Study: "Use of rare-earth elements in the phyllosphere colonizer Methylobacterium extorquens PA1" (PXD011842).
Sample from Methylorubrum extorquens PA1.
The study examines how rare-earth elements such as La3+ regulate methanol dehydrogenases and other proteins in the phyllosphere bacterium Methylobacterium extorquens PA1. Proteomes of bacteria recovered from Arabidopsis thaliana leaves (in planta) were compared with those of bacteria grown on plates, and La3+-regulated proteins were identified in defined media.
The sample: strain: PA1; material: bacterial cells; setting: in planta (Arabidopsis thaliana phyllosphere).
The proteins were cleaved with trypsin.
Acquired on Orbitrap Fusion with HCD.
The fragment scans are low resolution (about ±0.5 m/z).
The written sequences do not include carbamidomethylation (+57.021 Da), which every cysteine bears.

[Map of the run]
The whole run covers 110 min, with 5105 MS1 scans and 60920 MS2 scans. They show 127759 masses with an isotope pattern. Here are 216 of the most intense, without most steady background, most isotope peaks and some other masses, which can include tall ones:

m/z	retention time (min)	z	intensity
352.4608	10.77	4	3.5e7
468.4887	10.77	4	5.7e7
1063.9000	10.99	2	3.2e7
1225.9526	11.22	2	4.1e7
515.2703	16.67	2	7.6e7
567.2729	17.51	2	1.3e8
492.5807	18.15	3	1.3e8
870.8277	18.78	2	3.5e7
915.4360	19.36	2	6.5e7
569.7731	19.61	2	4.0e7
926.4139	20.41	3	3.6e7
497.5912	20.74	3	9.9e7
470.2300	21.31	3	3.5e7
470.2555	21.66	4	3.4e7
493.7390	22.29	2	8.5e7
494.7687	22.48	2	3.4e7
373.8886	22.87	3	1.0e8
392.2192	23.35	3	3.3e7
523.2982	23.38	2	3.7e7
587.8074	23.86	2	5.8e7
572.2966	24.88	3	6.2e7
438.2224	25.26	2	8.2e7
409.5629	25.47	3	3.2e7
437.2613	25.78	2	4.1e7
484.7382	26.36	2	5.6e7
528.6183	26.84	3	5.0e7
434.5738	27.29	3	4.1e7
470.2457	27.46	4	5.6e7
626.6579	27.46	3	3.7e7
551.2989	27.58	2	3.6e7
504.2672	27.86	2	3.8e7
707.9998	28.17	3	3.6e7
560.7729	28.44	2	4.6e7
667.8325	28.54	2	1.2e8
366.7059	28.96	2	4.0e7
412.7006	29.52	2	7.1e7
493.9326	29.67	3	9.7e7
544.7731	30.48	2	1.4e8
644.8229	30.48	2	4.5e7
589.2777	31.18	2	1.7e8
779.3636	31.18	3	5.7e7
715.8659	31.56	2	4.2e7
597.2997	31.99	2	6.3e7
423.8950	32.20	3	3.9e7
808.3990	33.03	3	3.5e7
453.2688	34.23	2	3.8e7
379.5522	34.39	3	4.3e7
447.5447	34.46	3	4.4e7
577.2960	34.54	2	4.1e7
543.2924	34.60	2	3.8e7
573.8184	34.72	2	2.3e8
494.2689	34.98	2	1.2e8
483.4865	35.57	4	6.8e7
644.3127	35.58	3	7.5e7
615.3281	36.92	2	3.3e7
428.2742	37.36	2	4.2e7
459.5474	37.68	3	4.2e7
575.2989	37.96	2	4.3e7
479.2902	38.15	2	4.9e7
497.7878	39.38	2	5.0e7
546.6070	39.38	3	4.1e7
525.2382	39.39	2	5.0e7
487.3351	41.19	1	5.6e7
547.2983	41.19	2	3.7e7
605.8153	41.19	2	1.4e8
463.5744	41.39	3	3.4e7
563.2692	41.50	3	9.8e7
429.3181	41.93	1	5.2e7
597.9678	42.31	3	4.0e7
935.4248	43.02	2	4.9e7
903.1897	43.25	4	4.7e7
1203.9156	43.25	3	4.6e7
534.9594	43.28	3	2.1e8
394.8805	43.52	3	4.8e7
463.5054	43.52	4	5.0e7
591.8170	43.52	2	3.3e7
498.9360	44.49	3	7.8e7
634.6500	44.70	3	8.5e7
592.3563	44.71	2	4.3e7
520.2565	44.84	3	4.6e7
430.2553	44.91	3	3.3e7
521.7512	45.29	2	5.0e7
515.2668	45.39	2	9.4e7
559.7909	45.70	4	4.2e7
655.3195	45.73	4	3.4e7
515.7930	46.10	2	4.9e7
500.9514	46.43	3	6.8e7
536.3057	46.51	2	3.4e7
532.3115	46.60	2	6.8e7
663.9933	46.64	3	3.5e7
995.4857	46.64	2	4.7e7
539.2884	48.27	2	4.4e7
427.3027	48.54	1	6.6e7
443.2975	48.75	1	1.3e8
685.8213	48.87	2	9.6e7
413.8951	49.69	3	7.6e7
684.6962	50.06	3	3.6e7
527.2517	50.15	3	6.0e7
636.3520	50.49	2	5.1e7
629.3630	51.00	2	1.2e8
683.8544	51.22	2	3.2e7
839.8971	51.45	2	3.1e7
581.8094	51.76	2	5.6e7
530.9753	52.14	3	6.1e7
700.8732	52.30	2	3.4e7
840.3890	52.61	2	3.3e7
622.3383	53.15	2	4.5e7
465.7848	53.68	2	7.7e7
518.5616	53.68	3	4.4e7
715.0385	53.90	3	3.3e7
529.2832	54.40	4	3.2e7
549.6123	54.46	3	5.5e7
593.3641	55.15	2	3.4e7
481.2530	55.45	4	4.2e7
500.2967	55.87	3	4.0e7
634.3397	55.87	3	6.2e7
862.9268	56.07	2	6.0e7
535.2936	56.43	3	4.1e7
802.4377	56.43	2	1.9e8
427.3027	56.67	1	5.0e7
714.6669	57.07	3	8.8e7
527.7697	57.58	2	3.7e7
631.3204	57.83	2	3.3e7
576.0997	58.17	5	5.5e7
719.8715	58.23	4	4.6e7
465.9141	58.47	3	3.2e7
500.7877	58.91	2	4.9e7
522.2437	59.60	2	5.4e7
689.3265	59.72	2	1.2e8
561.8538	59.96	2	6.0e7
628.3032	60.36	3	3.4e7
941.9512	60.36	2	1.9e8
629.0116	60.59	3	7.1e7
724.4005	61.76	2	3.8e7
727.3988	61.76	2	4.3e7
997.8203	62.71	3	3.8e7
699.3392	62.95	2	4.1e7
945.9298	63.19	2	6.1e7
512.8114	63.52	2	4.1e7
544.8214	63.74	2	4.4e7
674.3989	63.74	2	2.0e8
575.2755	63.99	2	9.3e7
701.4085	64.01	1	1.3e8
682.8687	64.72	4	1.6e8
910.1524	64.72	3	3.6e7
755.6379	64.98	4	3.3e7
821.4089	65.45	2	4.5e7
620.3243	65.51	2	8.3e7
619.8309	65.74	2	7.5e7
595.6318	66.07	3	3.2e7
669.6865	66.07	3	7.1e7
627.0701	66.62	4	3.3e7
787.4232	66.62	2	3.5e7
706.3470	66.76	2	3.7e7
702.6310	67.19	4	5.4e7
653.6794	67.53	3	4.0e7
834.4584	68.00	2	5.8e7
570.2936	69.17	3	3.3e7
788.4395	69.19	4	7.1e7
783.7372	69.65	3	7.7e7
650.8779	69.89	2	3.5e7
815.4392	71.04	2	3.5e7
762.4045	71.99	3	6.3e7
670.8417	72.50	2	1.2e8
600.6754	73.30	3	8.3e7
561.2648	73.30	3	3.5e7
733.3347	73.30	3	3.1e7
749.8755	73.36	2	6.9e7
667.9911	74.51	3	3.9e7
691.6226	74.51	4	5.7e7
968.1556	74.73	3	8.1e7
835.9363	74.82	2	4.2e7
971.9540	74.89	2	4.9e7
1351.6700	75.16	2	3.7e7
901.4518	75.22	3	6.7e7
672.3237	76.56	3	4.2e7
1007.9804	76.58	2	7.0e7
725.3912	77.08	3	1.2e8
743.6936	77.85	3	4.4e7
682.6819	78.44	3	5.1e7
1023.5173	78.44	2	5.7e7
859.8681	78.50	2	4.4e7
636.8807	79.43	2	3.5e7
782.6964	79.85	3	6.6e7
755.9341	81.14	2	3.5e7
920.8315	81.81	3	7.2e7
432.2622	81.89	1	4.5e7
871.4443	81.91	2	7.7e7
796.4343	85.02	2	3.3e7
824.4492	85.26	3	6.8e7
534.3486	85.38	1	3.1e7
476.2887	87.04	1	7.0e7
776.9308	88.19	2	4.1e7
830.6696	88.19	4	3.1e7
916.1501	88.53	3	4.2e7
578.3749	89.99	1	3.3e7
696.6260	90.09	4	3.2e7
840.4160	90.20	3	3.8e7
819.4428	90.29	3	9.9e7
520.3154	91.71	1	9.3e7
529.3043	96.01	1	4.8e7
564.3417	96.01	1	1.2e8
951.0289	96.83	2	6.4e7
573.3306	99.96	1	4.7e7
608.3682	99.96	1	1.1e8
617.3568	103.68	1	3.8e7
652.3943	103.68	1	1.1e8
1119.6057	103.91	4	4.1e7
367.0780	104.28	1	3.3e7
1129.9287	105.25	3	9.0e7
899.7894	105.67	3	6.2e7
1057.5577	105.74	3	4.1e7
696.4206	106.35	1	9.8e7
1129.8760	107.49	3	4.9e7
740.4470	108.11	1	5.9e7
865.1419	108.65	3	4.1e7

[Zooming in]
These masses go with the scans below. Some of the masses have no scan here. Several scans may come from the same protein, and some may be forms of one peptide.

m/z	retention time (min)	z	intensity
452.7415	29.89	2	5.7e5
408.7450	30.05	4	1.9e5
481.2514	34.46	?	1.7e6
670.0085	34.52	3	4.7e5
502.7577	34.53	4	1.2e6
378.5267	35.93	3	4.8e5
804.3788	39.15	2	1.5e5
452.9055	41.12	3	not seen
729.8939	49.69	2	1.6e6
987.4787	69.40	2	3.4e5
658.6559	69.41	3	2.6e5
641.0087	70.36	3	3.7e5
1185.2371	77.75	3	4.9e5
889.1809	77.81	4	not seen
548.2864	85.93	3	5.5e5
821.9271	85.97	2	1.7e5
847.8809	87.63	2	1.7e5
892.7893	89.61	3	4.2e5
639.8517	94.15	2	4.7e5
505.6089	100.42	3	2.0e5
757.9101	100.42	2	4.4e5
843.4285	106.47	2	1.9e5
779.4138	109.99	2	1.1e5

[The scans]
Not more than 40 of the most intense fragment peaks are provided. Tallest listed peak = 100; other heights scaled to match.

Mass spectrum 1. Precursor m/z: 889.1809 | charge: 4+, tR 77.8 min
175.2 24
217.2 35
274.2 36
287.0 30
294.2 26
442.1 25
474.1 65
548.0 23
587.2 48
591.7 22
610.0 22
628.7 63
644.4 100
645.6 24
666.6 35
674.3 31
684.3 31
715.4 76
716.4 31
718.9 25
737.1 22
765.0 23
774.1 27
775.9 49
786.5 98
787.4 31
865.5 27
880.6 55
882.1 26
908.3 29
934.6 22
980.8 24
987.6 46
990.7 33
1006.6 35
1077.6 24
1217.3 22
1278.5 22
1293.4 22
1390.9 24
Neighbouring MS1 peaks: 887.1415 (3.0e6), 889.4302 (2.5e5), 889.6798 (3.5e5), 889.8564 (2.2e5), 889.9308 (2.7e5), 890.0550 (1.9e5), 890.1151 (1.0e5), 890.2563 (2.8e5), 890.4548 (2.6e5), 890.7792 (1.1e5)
Fragment annotation:
| m/z | ion |
|---|---|
| 644.4 | y6 |
| 786.5 | y8 |
| 715.4 | y7 |
| 474.1 | y4 |
| 775.9 | y16++ |
| 587.2 | y5 |
| 274.2 | y2 |
| 787.4 | y8 isotope |
| 716.4 | y7 isotope |
| 674.3 | b6-H2O or b12++ |
| 294.2 | y5++ |
| 980.8 | y20-H2O++ or y20-NH3++ |
| 175.2 | y1 |
Top hit: MDESQTPDQISDQTLDAKPPVGEADVAAGLAEVR
Conf.: 60%
Competing matches: none in contention
Protein: Pyridoxal phosphate homeostasis protein (KEC54_09070, A0AAX3WN76, Methylorubrum extorquens), if the peptide is right

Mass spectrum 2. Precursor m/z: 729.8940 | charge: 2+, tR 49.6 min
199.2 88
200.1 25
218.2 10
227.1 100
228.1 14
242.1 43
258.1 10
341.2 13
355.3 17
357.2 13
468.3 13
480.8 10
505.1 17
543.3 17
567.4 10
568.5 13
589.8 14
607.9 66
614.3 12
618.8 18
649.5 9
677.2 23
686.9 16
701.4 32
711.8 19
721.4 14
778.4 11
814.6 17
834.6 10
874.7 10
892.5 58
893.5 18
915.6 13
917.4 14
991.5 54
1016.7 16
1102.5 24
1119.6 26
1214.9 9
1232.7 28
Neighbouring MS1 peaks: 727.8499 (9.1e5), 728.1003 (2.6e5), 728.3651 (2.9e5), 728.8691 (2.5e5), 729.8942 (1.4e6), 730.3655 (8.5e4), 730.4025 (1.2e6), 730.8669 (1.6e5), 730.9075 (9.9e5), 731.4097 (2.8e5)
Fragment annotation:
| m/z | ion |
|---|---|
| 227.1 | b2 |
| 199.2 | a2 |
| 607.9 | y11-H2O++ |
| 892.5 | y8 |
| 991.5 | y9 |
| 1232.7 | y11 |
| 1119.6 | y10 |
| 1102.5 | y10-NH3 |
| 677.2 | y6 |
| 893.5 | y8 isotope |
| 505.1 | y4 |
| 468.3 | b4 |
| 778.4 | y7 |
| 258.1 | y2-NH3 |
| 567.4 | b5 |
Top hit: LLIQVNTGDETQK
Conf.: 99%
Competing matches: none in contention
Protein: Pyridoxal phosphate homeostasis protein (KEC54_09070, A0AAX3WN76, Methylorubrum extorquens)

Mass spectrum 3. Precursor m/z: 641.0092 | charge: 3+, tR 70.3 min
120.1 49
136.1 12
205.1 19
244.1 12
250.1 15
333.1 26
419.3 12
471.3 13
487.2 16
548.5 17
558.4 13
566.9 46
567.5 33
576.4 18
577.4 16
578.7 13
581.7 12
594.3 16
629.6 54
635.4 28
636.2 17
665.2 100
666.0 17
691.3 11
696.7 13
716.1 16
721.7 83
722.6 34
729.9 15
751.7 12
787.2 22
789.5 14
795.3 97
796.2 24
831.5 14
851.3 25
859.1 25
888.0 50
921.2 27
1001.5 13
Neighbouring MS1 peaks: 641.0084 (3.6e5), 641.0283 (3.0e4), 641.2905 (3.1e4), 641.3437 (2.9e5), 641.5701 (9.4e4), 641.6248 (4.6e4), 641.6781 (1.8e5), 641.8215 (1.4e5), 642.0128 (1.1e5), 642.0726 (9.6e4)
Fragment annotation:
| m/z | ion |
|---|---|
| 665.2 | y13++ |
| 795.3 | y15++ |
| 721.7 | y14++ |
| 629.6 | y12++ |
| 120.1 | immonium F |
| 567.5 | b10++ |
| 333.1 | b3 |
| 859.1 | y16++ |
| 205.1 | b2 |
| 576.4 | y6 |
| 578.7 | y11++ |
| 558.4 | b10-H2O++ or y6-H2O |
Top hit: FGQFLATRPDIVGMAAAR
Conf.: 99%
Competing matches: none in contention
Protein: Ubiquinone biosynthesis protein, putative 2-polyprenylphenol 6-hydroxylase (ubiB, A0A2N9ALX5, Methylorubrum extorquens)

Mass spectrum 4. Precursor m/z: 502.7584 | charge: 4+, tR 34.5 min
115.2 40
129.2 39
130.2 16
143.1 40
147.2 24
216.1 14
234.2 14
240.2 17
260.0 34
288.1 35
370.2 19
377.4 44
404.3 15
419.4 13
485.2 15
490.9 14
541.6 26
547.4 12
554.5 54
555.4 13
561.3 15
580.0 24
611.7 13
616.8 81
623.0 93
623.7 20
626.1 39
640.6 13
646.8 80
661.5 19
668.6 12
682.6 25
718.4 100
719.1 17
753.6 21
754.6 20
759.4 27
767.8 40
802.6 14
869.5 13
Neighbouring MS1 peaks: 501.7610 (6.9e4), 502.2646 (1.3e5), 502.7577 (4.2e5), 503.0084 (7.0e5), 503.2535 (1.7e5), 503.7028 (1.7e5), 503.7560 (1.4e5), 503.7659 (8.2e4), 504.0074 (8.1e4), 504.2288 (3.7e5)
Fragment annotation:
| m/z | ion |
|---|---|
| 623.0 | y17+++ |
| 646.8 | y18+++ |
| 554.5 | y11++ |
| 377.4 | y7++ |
| 115.2 | a2 |
| 143.1 | b2 |
| 129.2 | y1-H2O |
| 541.6 | y15+++ |
| 580.0 | y16+++ |
| 147.2 | y1 |
| 753.6 | y7 or b14++ |
| 404.3 | y4 |
| 216.1 | y2-H2O |
| 490.9 | b9-H2O++ |
| 234.2 | y2 |
| 611.7 | y12++ |
Top hit: AAEDNERDPASVHLVAVSK
Conf.: 99%
Competing matches: none in contention
Protein: Pyridoxal phosphate homeostasis protein (KEC54_09070, A0AAX3WN76, Methylorubrum extorquens)

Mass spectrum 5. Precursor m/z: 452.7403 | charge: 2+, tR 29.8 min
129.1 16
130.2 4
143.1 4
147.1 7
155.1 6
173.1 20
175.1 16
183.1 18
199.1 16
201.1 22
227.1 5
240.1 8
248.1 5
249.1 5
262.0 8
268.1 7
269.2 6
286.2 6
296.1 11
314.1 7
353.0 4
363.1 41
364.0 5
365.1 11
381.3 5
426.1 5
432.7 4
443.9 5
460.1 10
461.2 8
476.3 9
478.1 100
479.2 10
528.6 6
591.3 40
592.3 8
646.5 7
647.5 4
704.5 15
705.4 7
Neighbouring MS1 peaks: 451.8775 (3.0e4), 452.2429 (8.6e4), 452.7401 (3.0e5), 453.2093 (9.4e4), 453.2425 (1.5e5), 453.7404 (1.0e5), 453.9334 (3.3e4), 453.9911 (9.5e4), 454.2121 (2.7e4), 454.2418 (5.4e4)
Fragment annotation:
| m/z | ion |
|---|---|
| 478.1 | y4 |
| 363.1 | y3 |
| 591.3 | y5 |
| 201.1 | b2 |
| 173.1 | a2 |
| 183.1 | b2-H2O |
| 175.1 | y1 |
| 704.5 | y6 |
| 296.1 | b3-H2O |
| 460.1 | y4-H2O |
| 479.2 | y4 isotope |
| 592.3 | y5 isotope |
| 262.0 | y2 |
| 705.4 | y6 isotope |
| 314.1 | b3 |
| 286.2 | a3 |
| 364.0 | y3 isotope |
Top hit: EALIDTSR
Conf.: 99%
Competing matches: none in contention
Protein: Uracil-DNA glycosylase (ung, A0AAX3WMC2, Methylorubrum extorquens)

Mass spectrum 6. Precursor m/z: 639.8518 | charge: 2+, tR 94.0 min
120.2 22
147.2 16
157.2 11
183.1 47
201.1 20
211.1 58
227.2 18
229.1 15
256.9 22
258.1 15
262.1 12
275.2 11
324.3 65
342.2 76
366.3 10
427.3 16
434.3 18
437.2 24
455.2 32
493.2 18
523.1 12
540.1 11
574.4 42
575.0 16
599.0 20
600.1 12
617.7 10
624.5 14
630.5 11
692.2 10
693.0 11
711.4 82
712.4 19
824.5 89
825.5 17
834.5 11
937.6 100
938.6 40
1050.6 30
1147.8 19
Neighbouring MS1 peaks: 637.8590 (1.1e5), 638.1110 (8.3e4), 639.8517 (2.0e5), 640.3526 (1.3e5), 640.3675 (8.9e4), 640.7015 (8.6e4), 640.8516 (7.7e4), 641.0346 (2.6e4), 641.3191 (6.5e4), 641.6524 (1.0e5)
Fragment annotation:
| m/z | ion |
|---|---|
| 937.6 | y8 |
| 824.5 | y7 |
| 711.4 | y6 |
| 342.2 | b3 |
| 324.3 | b3-H2O |
| 211.1 | b2-H2O |
| 574.4 | y10++ |
| 938.6 | y8 isotope |
| 455.2 | b4 |
| 1050.6 | y9 |
| 437.2 | b4-H2O |
| 120.2 | immonium F |
| 201.1 | a2 |
| 712.4 | y6 isotope |
| 1147.8 | y10 |
| 493.2 | y4 |
| 825.5 | y7 isotope |
| 147.2 | y1 |
| 427.3 | a4 |
| 229.1 | b2 |
| 624.5 | y5 |
| 275.2 | y2 |
Top hit: MPLLLSMFAQK
Conf.: 99%
Competing matches: none in contention
Protein: Polyhydroxyalkanoic acid system family protein (KEC54_17595, A0AAX3WDT6, Methylorubrum extorquens)

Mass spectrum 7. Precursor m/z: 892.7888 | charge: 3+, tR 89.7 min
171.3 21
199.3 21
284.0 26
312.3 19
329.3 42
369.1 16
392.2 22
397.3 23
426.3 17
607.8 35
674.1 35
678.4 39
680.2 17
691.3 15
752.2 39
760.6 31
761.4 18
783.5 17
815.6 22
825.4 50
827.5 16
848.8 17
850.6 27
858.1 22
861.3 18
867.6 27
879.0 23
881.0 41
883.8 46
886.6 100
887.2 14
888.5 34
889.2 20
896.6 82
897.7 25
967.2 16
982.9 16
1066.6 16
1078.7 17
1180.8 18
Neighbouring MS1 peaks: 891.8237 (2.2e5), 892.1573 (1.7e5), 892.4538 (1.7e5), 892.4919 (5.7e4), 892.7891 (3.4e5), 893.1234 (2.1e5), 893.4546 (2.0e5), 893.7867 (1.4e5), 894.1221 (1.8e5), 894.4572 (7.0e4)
Fragment annotation:
| m/z | ion |
|---|---|
| 886.6 | prec-H2O+++ |
| 896.6 | y8 |
| 825.4 | y7 |
| 329.3 | y3 |
| 678.4 | y6 |
| 760.6 | y15++ |
| 897.7 | y8 isotope |
| 397.3 | b4 |
| 171.3 | b2 |
| 199.3 | b4++ |
| 312.3 | y3-NH3 |
| 1066.6 | y10 |
Top hit: AVILGQDPYPTPGDANGLAFSYVGPR as its M+1 isotope
Conf.: 90%
Competing matches: none in contention
Protein: Uracil-DNA glycosylase (ung, A0AAX3WMC2, Methylorubrum extorquens)

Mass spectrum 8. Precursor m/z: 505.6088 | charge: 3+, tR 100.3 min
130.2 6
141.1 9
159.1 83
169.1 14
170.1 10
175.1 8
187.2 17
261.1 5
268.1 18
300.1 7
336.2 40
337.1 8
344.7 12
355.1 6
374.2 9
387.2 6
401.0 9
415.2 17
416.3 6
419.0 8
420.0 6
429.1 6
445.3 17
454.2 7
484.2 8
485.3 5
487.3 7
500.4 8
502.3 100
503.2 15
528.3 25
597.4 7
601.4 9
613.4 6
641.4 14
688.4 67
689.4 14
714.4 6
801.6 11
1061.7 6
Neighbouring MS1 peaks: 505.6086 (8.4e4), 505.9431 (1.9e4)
Fragment annotation:
| m/z | ion |
|---|---|
| 502.3 | y5 |
| 159.1 | immonium W |
| 688.4 | y6 |
| 445.3 | y4 |
| 187.2 | b2 |
| 503.2 | y5 isotope |
| 169.1 | b2-H2O |
| 689.4 | y6 isotope |
| 344.7 | y6++ |
| 801.6 | y7 |
| 374.2 | y3 |
| 601.4 | b6 |
| 484.2 | y5-H2O |
| 175.1 | y1 |
| 454.2 | b5 |
| 714.4 | b7 |
| 355.1 | b4 |
| 1061.7 | y9 |
Top hit: DAPAVFLLWGAQAR
Conf.: 99%
Competing matches: none in contention
Protein: Uracil-DNA glycosylase (ung, A0AAX3WMC2, Methylorubrum extorquens)

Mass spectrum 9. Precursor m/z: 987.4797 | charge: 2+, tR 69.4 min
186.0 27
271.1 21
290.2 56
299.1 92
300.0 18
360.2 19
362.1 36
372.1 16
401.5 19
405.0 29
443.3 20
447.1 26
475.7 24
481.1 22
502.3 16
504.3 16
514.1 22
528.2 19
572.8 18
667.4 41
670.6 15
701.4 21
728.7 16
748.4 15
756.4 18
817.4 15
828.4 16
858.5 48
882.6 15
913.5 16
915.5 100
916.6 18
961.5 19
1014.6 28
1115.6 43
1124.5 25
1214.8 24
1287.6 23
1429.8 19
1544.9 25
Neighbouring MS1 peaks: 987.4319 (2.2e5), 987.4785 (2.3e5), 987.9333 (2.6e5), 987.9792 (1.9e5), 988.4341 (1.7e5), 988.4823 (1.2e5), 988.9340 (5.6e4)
Fragment annotation:
| m/z | ion |
|---|---|
| 915.5 | y9 |
| 858.5 | y8 |
| 1115.6 | y11 |
| 362.1 | b3 |
| 1014.6 | y10 |
| 447.1 | a4 |
| 1214.8 | y12 |
| 401.5 | y3 |
| 916.6 | y9 isotope |
| 502.3 | y4 |
Top hit: MDDIVADVTVGPATSTPER
Conf.: 99%
Competing matches: none in contention
Protein: Indole-3-glycerol phosphate synthase (trpC, B7KUW0, Methylorubrum extorquens)

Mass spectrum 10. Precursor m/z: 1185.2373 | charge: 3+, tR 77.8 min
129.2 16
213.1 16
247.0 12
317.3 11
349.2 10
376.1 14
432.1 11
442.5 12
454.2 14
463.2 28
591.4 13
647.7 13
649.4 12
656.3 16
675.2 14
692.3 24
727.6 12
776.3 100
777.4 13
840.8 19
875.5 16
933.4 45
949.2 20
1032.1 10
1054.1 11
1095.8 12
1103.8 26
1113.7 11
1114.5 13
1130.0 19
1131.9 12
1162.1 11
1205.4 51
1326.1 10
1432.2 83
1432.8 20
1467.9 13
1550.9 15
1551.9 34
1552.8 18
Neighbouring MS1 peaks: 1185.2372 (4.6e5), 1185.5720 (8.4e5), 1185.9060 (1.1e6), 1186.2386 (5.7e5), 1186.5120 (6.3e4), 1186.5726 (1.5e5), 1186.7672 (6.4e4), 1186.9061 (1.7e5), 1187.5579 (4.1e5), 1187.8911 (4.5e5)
Fragment annotation:
| m/z | ion |
|---|---|
| 776.3 | y16++ |
| 1432.2 | y28++ |
| 1205.4 | y24++ |
| 933.4 | y19++ |
| 463.2 | b4 |
| 692.3 | b6 |
| 875.5 | y18++ |
| 1550.9 | y16 |
| 376.1 | b3 |
| 675.2 | b6-NH3 |
| 727.6 | y15++ |
| 247.0 | b2 |
| 1162.1 | y23++ |
| 1326.1 | b25-H2O++ or y26++ |
Top hit: MDESQTPDQISDQTLDAKPPVGEADVAAGLAEVR
Conf.: 90%
Competing matches: none in contention
Protein: Pyridoxal phosphate homeostasis protein (KEC54_09070, A0AAX3WN76, Methylorubrum extorquens)

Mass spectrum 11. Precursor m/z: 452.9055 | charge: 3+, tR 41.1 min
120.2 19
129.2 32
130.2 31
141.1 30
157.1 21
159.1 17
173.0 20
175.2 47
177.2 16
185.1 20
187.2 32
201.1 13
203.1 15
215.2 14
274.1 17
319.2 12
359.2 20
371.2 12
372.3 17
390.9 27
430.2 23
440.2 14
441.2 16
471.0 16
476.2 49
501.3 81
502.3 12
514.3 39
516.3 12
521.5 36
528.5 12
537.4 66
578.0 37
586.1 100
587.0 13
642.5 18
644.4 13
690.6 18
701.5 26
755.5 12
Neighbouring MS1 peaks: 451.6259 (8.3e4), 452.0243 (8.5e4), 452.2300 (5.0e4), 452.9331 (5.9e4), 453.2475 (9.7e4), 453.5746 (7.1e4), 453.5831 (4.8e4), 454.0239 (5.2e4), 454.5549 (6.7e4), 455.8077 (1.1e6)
Fragment annotation:
| m/z | ion |
|---|---|
| 586.1 | y11++ |
| 537.4 | b5 or y10++ |
| 175.2 | y1 |
| 187.2 | b2 |
| 430.2 | y4 |
| 359.2 | y3 |
| 120.2 | immonium F |
| 159.1 | a2 |
| 371.2 | b7++ |
Top hit: ADPPRGFADAIAR
Conf.: 99%
Competing matches: none in contention
Protein: Indole-3-glycerol phosphate synthase (trpC, B7KUW0, Methylorubrum extorquens)

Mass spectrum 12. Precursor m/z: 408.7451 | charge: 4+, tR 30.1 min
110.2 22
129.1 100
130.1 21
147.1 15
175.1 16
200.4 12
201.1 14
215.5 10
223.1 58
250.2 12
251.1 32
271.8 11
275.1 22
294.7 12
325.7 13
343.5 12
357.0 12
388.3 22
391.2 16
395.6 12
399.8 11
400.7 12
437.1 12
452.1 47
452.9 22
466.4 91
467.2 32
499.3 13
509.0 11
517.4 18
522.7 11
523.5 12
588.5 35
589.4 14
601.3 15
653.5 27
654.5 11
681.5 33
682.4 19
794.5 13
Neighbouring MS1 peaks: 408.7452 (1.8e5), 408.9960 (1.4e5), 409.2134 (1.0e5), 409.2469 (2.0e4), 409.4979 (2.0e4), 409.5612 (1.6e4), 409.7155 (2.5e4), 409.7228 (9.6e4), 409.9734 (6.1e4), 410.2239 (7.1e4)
Fragment annotation:
| m/z | ion |
|---|---|
| 129.1 | y1-H2O |
| 466.4 | b9++ |
| 223.1 | a2 |
| 588.5 | y5 |
| 251.1 | b2 |
| 275.1 | y2 |
| 388.3 | y3 |
| 517.4 | y4 |
| 147.1 | y1 |
| 589.4 | y5 isotope |
| 499.3 | y4-H2O or y14+++ |
| 325.7 | b6++ |
| 294.7 | y5++ |
Top hit: HIGEGRPALIAEIKK
Conf.: 99%
Competing matches: none in contention
Protein: Indole-3-glycerol phosphate synthase (trpC, B7KUW0, Methylorubrum extorquens)

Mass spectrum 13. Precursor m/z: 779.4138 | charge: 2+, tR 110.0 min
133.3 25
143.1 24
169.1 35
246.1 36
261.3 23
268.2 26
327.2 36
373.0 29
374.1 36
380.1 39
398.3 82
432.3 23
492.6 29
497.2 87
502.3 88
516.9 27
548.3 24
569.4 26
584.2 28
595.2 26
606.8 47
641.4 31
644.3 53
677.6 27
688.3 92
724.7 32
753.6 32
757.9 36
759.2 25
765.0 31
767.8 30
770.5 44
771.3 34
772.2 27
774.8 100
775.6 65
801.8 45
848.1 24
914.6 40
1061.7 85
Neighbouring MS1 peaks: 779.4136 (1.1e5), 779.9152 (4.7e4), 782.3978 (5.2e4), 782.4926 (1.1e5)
Compared with scan 8, this peptide measures about 43.01 Da heavier. The peaks in common include scan 8's y3, y5, y6, y7 and y9. Moved by the same mass: scan 8's b4 to 398.3, b5 to 497.2, b6 to 644.3.
Fragment annotation:
| m/z | ion |
|---|---|
| 688.3 | y6 |
| 502.3 | y5 |
| 497.2 | b5 |
| 1061.7 | y9 |
| 398.3 | b4 |
| 644.3 | b6 |
| 801.8 | y7 |
| 770.5 | prec-H2O++ |
| 914.6 | y8 |
| 246.1 | y2 |
| 327.2 | b3 |
| 374.1 | y3 |
Top hit: [Carbamyl]-DAPAVFLLWGAQAR
Conf.: 90%
Competing matches: none in contention
Protein: Uracil-DNA glycosylase (ung, A0AAX3WMC2, Methylorubrum extorquens)

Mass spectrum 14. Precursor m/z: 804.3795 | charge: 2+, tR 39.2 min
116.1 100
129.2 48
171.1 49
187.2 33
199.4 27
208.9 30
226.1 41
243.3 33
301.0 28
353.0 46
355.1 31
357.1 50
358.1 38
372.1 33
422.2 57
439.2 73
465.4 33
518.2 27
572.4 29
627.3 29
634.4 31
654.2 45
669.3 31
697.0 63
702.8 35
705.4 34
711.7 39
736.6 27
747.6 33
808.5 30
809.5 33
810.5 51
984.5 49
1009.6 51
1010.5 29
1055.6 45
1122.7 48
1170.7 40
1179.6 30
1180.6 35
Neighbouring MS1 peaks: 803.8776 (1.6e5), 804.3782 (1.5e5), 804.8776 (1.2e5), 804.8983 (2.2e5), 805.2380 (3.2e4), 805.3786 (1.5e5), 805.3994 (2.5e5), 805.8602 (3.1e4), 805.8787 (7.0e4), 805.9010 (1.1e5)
Fragment annotation: none made
Top hit: no peptide assigned

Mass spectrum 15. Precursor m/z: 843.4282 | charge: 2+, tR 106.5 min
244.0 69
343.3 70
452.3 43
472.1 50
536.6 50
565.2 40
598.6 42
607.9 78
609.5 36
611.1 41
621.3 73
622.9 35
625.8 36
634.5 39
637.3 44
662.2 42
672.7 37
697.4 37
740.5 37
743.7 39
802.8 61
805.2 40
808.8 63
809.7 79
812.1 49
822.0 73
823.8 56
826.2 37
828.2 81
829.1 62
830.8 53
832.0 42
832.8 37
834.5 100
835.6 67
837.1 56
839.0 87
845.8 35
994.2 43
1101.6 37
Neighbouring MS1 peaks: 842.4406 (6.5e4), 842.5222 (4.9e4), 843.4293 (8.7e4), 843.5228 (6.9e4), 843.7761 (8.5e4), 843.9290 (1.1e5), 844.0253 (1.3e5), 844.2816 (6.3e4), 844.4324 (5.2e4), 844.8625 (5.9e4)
Fragment annotation: none made
Top hit: no reliable match

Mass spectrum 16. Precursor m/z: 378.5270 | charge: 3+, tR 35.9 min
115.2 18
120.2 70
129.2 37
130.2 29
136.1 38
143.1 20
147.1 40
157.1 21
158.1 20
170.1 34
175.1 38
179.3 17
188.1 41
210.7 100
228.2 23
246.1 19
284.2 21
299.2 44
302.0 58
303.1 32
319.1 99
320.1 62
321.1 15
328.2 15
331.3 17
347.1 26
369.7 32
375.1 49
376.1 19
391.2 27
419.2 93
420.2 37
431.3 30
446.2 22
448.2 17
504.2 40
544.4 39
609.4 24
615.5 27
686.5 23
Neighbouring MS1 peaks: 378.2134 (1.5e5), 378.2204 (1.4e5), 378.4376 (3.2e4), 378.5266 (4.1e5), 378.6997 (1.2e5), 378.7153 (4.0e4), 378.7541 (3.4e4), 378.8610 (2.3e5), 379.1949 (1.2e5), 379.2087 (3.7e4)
Fragment annotation: none made
Top hit: no peptide assigned

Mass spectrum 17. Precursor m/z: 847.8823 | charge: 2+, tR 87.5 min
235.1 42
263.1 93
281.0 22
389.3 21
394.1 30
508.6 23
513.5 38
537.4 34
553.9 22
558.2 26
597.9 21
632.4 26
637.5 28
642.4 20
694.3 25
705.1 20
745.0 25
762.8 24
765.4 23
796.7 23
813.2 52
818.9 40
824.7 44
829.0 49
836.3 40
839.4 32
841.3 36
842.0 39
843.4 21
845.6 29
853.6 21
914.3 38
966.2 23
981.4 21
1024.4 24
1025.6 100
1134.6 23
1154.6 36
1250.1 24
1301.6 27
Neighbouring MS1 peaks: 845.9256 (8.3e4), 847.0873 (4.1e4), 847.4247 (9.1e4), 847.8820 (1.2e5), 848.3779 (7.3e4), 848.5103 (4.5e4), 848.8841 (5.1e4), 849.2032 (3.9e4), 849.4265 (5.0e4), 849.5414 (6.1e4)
Fragment annotation:
| m/z | ion |
|---|---|
| 1025.6 | y8 |
| 263.1 | b2 |
| 235.1 | a2 |
| 513.5 | y8++ |
| 1154.6 | y9 |
| 839.4 | prec-H2O++ |
| 394.1 | b3 |
| 637.5 | y5 |
| 1301.6 | y10 |
| 765.4 | y6 |
| 642.4 | a5 or y10-H2O++ |
Top hit: DFMFEPYQVYEAR
Conf.: 98%
Competing matches: none in contention
Protein: Indole-3-glycerol phosphate synthase (trpC, B7KUW0, Methylorubrum extorquens)

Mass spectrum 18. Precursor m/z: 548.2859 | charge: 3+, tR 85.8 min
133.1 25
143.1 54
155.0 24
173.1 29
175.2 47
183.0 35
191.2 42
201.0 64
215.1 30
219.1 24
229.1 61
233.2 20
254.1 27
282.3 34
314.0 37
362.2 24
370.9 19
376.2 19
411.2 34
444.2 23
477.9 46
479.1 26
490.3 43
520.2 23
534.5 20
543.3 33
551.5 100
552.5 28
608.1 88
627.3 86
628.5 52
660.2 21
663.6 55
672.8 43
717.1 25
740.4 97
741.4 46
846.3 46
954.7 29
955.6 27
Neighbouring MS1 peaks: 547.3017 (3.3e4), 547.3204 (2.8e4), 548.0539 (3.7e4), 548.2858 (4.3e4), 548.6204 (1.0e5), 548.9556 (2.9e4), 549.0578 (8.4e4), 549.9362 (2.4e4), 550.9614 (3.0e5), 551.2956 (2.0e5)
Fragment annotation:
| m/z | ion |
|---|---|
| 551.5 | y9++ |
| 740.4 | y6 |
| 608.1 | y10++ |
| 627.3 | y5 |
| 201.0 | b2 |
| 175.2 | y1 |
| 741.4 | y6 isotope |
| 477.9 | y8++ |
| 672.8 | y11++ |
| 490.3 | y4 |
| 173.1 | a2 |
| 370.9 | y6++ |
Top hit: EAVELFDVIHSLDR
Conf.: 99%
Competing matches: none in contention
Protein: Pyridoxal phosphate homeostasis protein (KEC54_09070, A0AAX3WN76, Methylorubrum extorquens)

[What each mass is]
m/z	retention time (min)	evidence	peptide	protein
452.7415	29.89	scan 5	EALIDTSR	ung
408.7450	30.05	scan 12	HIGEGRPALIAEIKK	trpC
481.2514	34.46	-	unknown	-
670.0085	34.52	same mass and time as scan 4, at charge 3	AAEDNERDPASVHLVAVSK	Pyridoxal phosphate homeostasis protein (A0AAX3WN76)
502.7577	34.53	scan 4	AAEDNERDPASVHLVAVSK	Pyridoxal phosphate homeostasis protein (A0AAX3WN76)
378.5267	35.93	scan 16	unknown	-
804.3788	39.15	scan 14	unknown	-
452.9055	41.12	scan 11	ADPPRGFADAIAR	trpC
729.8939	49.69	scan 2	LLIQVNTGDETQK	Pyridoxal phosphate homeostasis protein (A0AAX3WN76)
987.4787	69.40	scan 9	MDDIVADVTVGPATSTPER	trpC
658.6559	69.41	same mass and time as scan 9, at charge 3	MDDIVADVTVGPATSTPER	trpC
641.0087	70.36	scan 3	FGQFLATRPDIVGMAAAR	ubiB
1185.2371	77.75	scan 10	MDESQTPDQISDQTLDAKPPVGEADVAAGLAEVR	Pyridoxal phosphate homeostasis protein (A0AAX3WN76)
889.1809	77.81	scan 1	MDESQTPDQISDQTLDAKPPVGEADVAAGLAEVR (uncertain)	Pyridoxal phosphate homeostasis protein (A0AAX3WN76), if the peptide is right
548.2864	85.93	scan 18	EAVELFDVIHSLDR	Pyridoxal phosphate homeostasis protein (A0AAX3WN76)
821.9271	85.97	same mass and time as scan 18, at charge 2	EAVELFDVIHSLDR	Pyridoxal phosphate homeostasis protein (A0AAX3WN76)
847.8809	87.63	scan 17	DFMFEPYQVYEAR	trpC
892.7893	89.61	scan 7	AVILGQDPYPTPGDANGLAFSYVGPR as its M+1 isotope	ung
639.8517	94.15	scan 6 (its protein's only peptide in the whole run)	MPLLLSMFAQK	Polyhydroxyalkanoic acid system family protein (A0AAX3WDT6) (rests on one peptide)
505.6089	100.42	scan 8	DAPAVFLLWGAQAR	ung
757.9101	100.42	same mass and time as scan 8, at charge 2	DAPAVFLLWGAQAR	ung
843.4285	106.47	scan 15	unknown	-
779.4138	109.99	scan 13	[Carbamyl]-DAPAVFLLWGAQAR	ung

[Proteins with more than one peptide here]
- Scans 2, 4, 10 and 18: 4 peptides of Pyridoxal phosphate homeostasis protein (KEC54_09070, A0AAX3WN76, Methylorubrum extorquens). These scans cover residues 2-35, 41-59, 114-127 and 147-159 of its 247 residues. Scan 1 may belong here too.
- Scans 5, 7, 8 and 13: 3 peptides of Uracil-DNA glycosylase (ung, A0AAX3WMC2, Methylorubrum extorquens). These scans cover residues 68-93, 165-178 and 181-188 of its 234 residues.
- Scans 9, 11, 12 and 17: 4 peptides of Indole-3-glycerol phosphate synthase (trpC, B7KUW0, Methylorubrum extorquens). These scans cover residues 1-19, 53-80 and 140-152 of its 285 residues.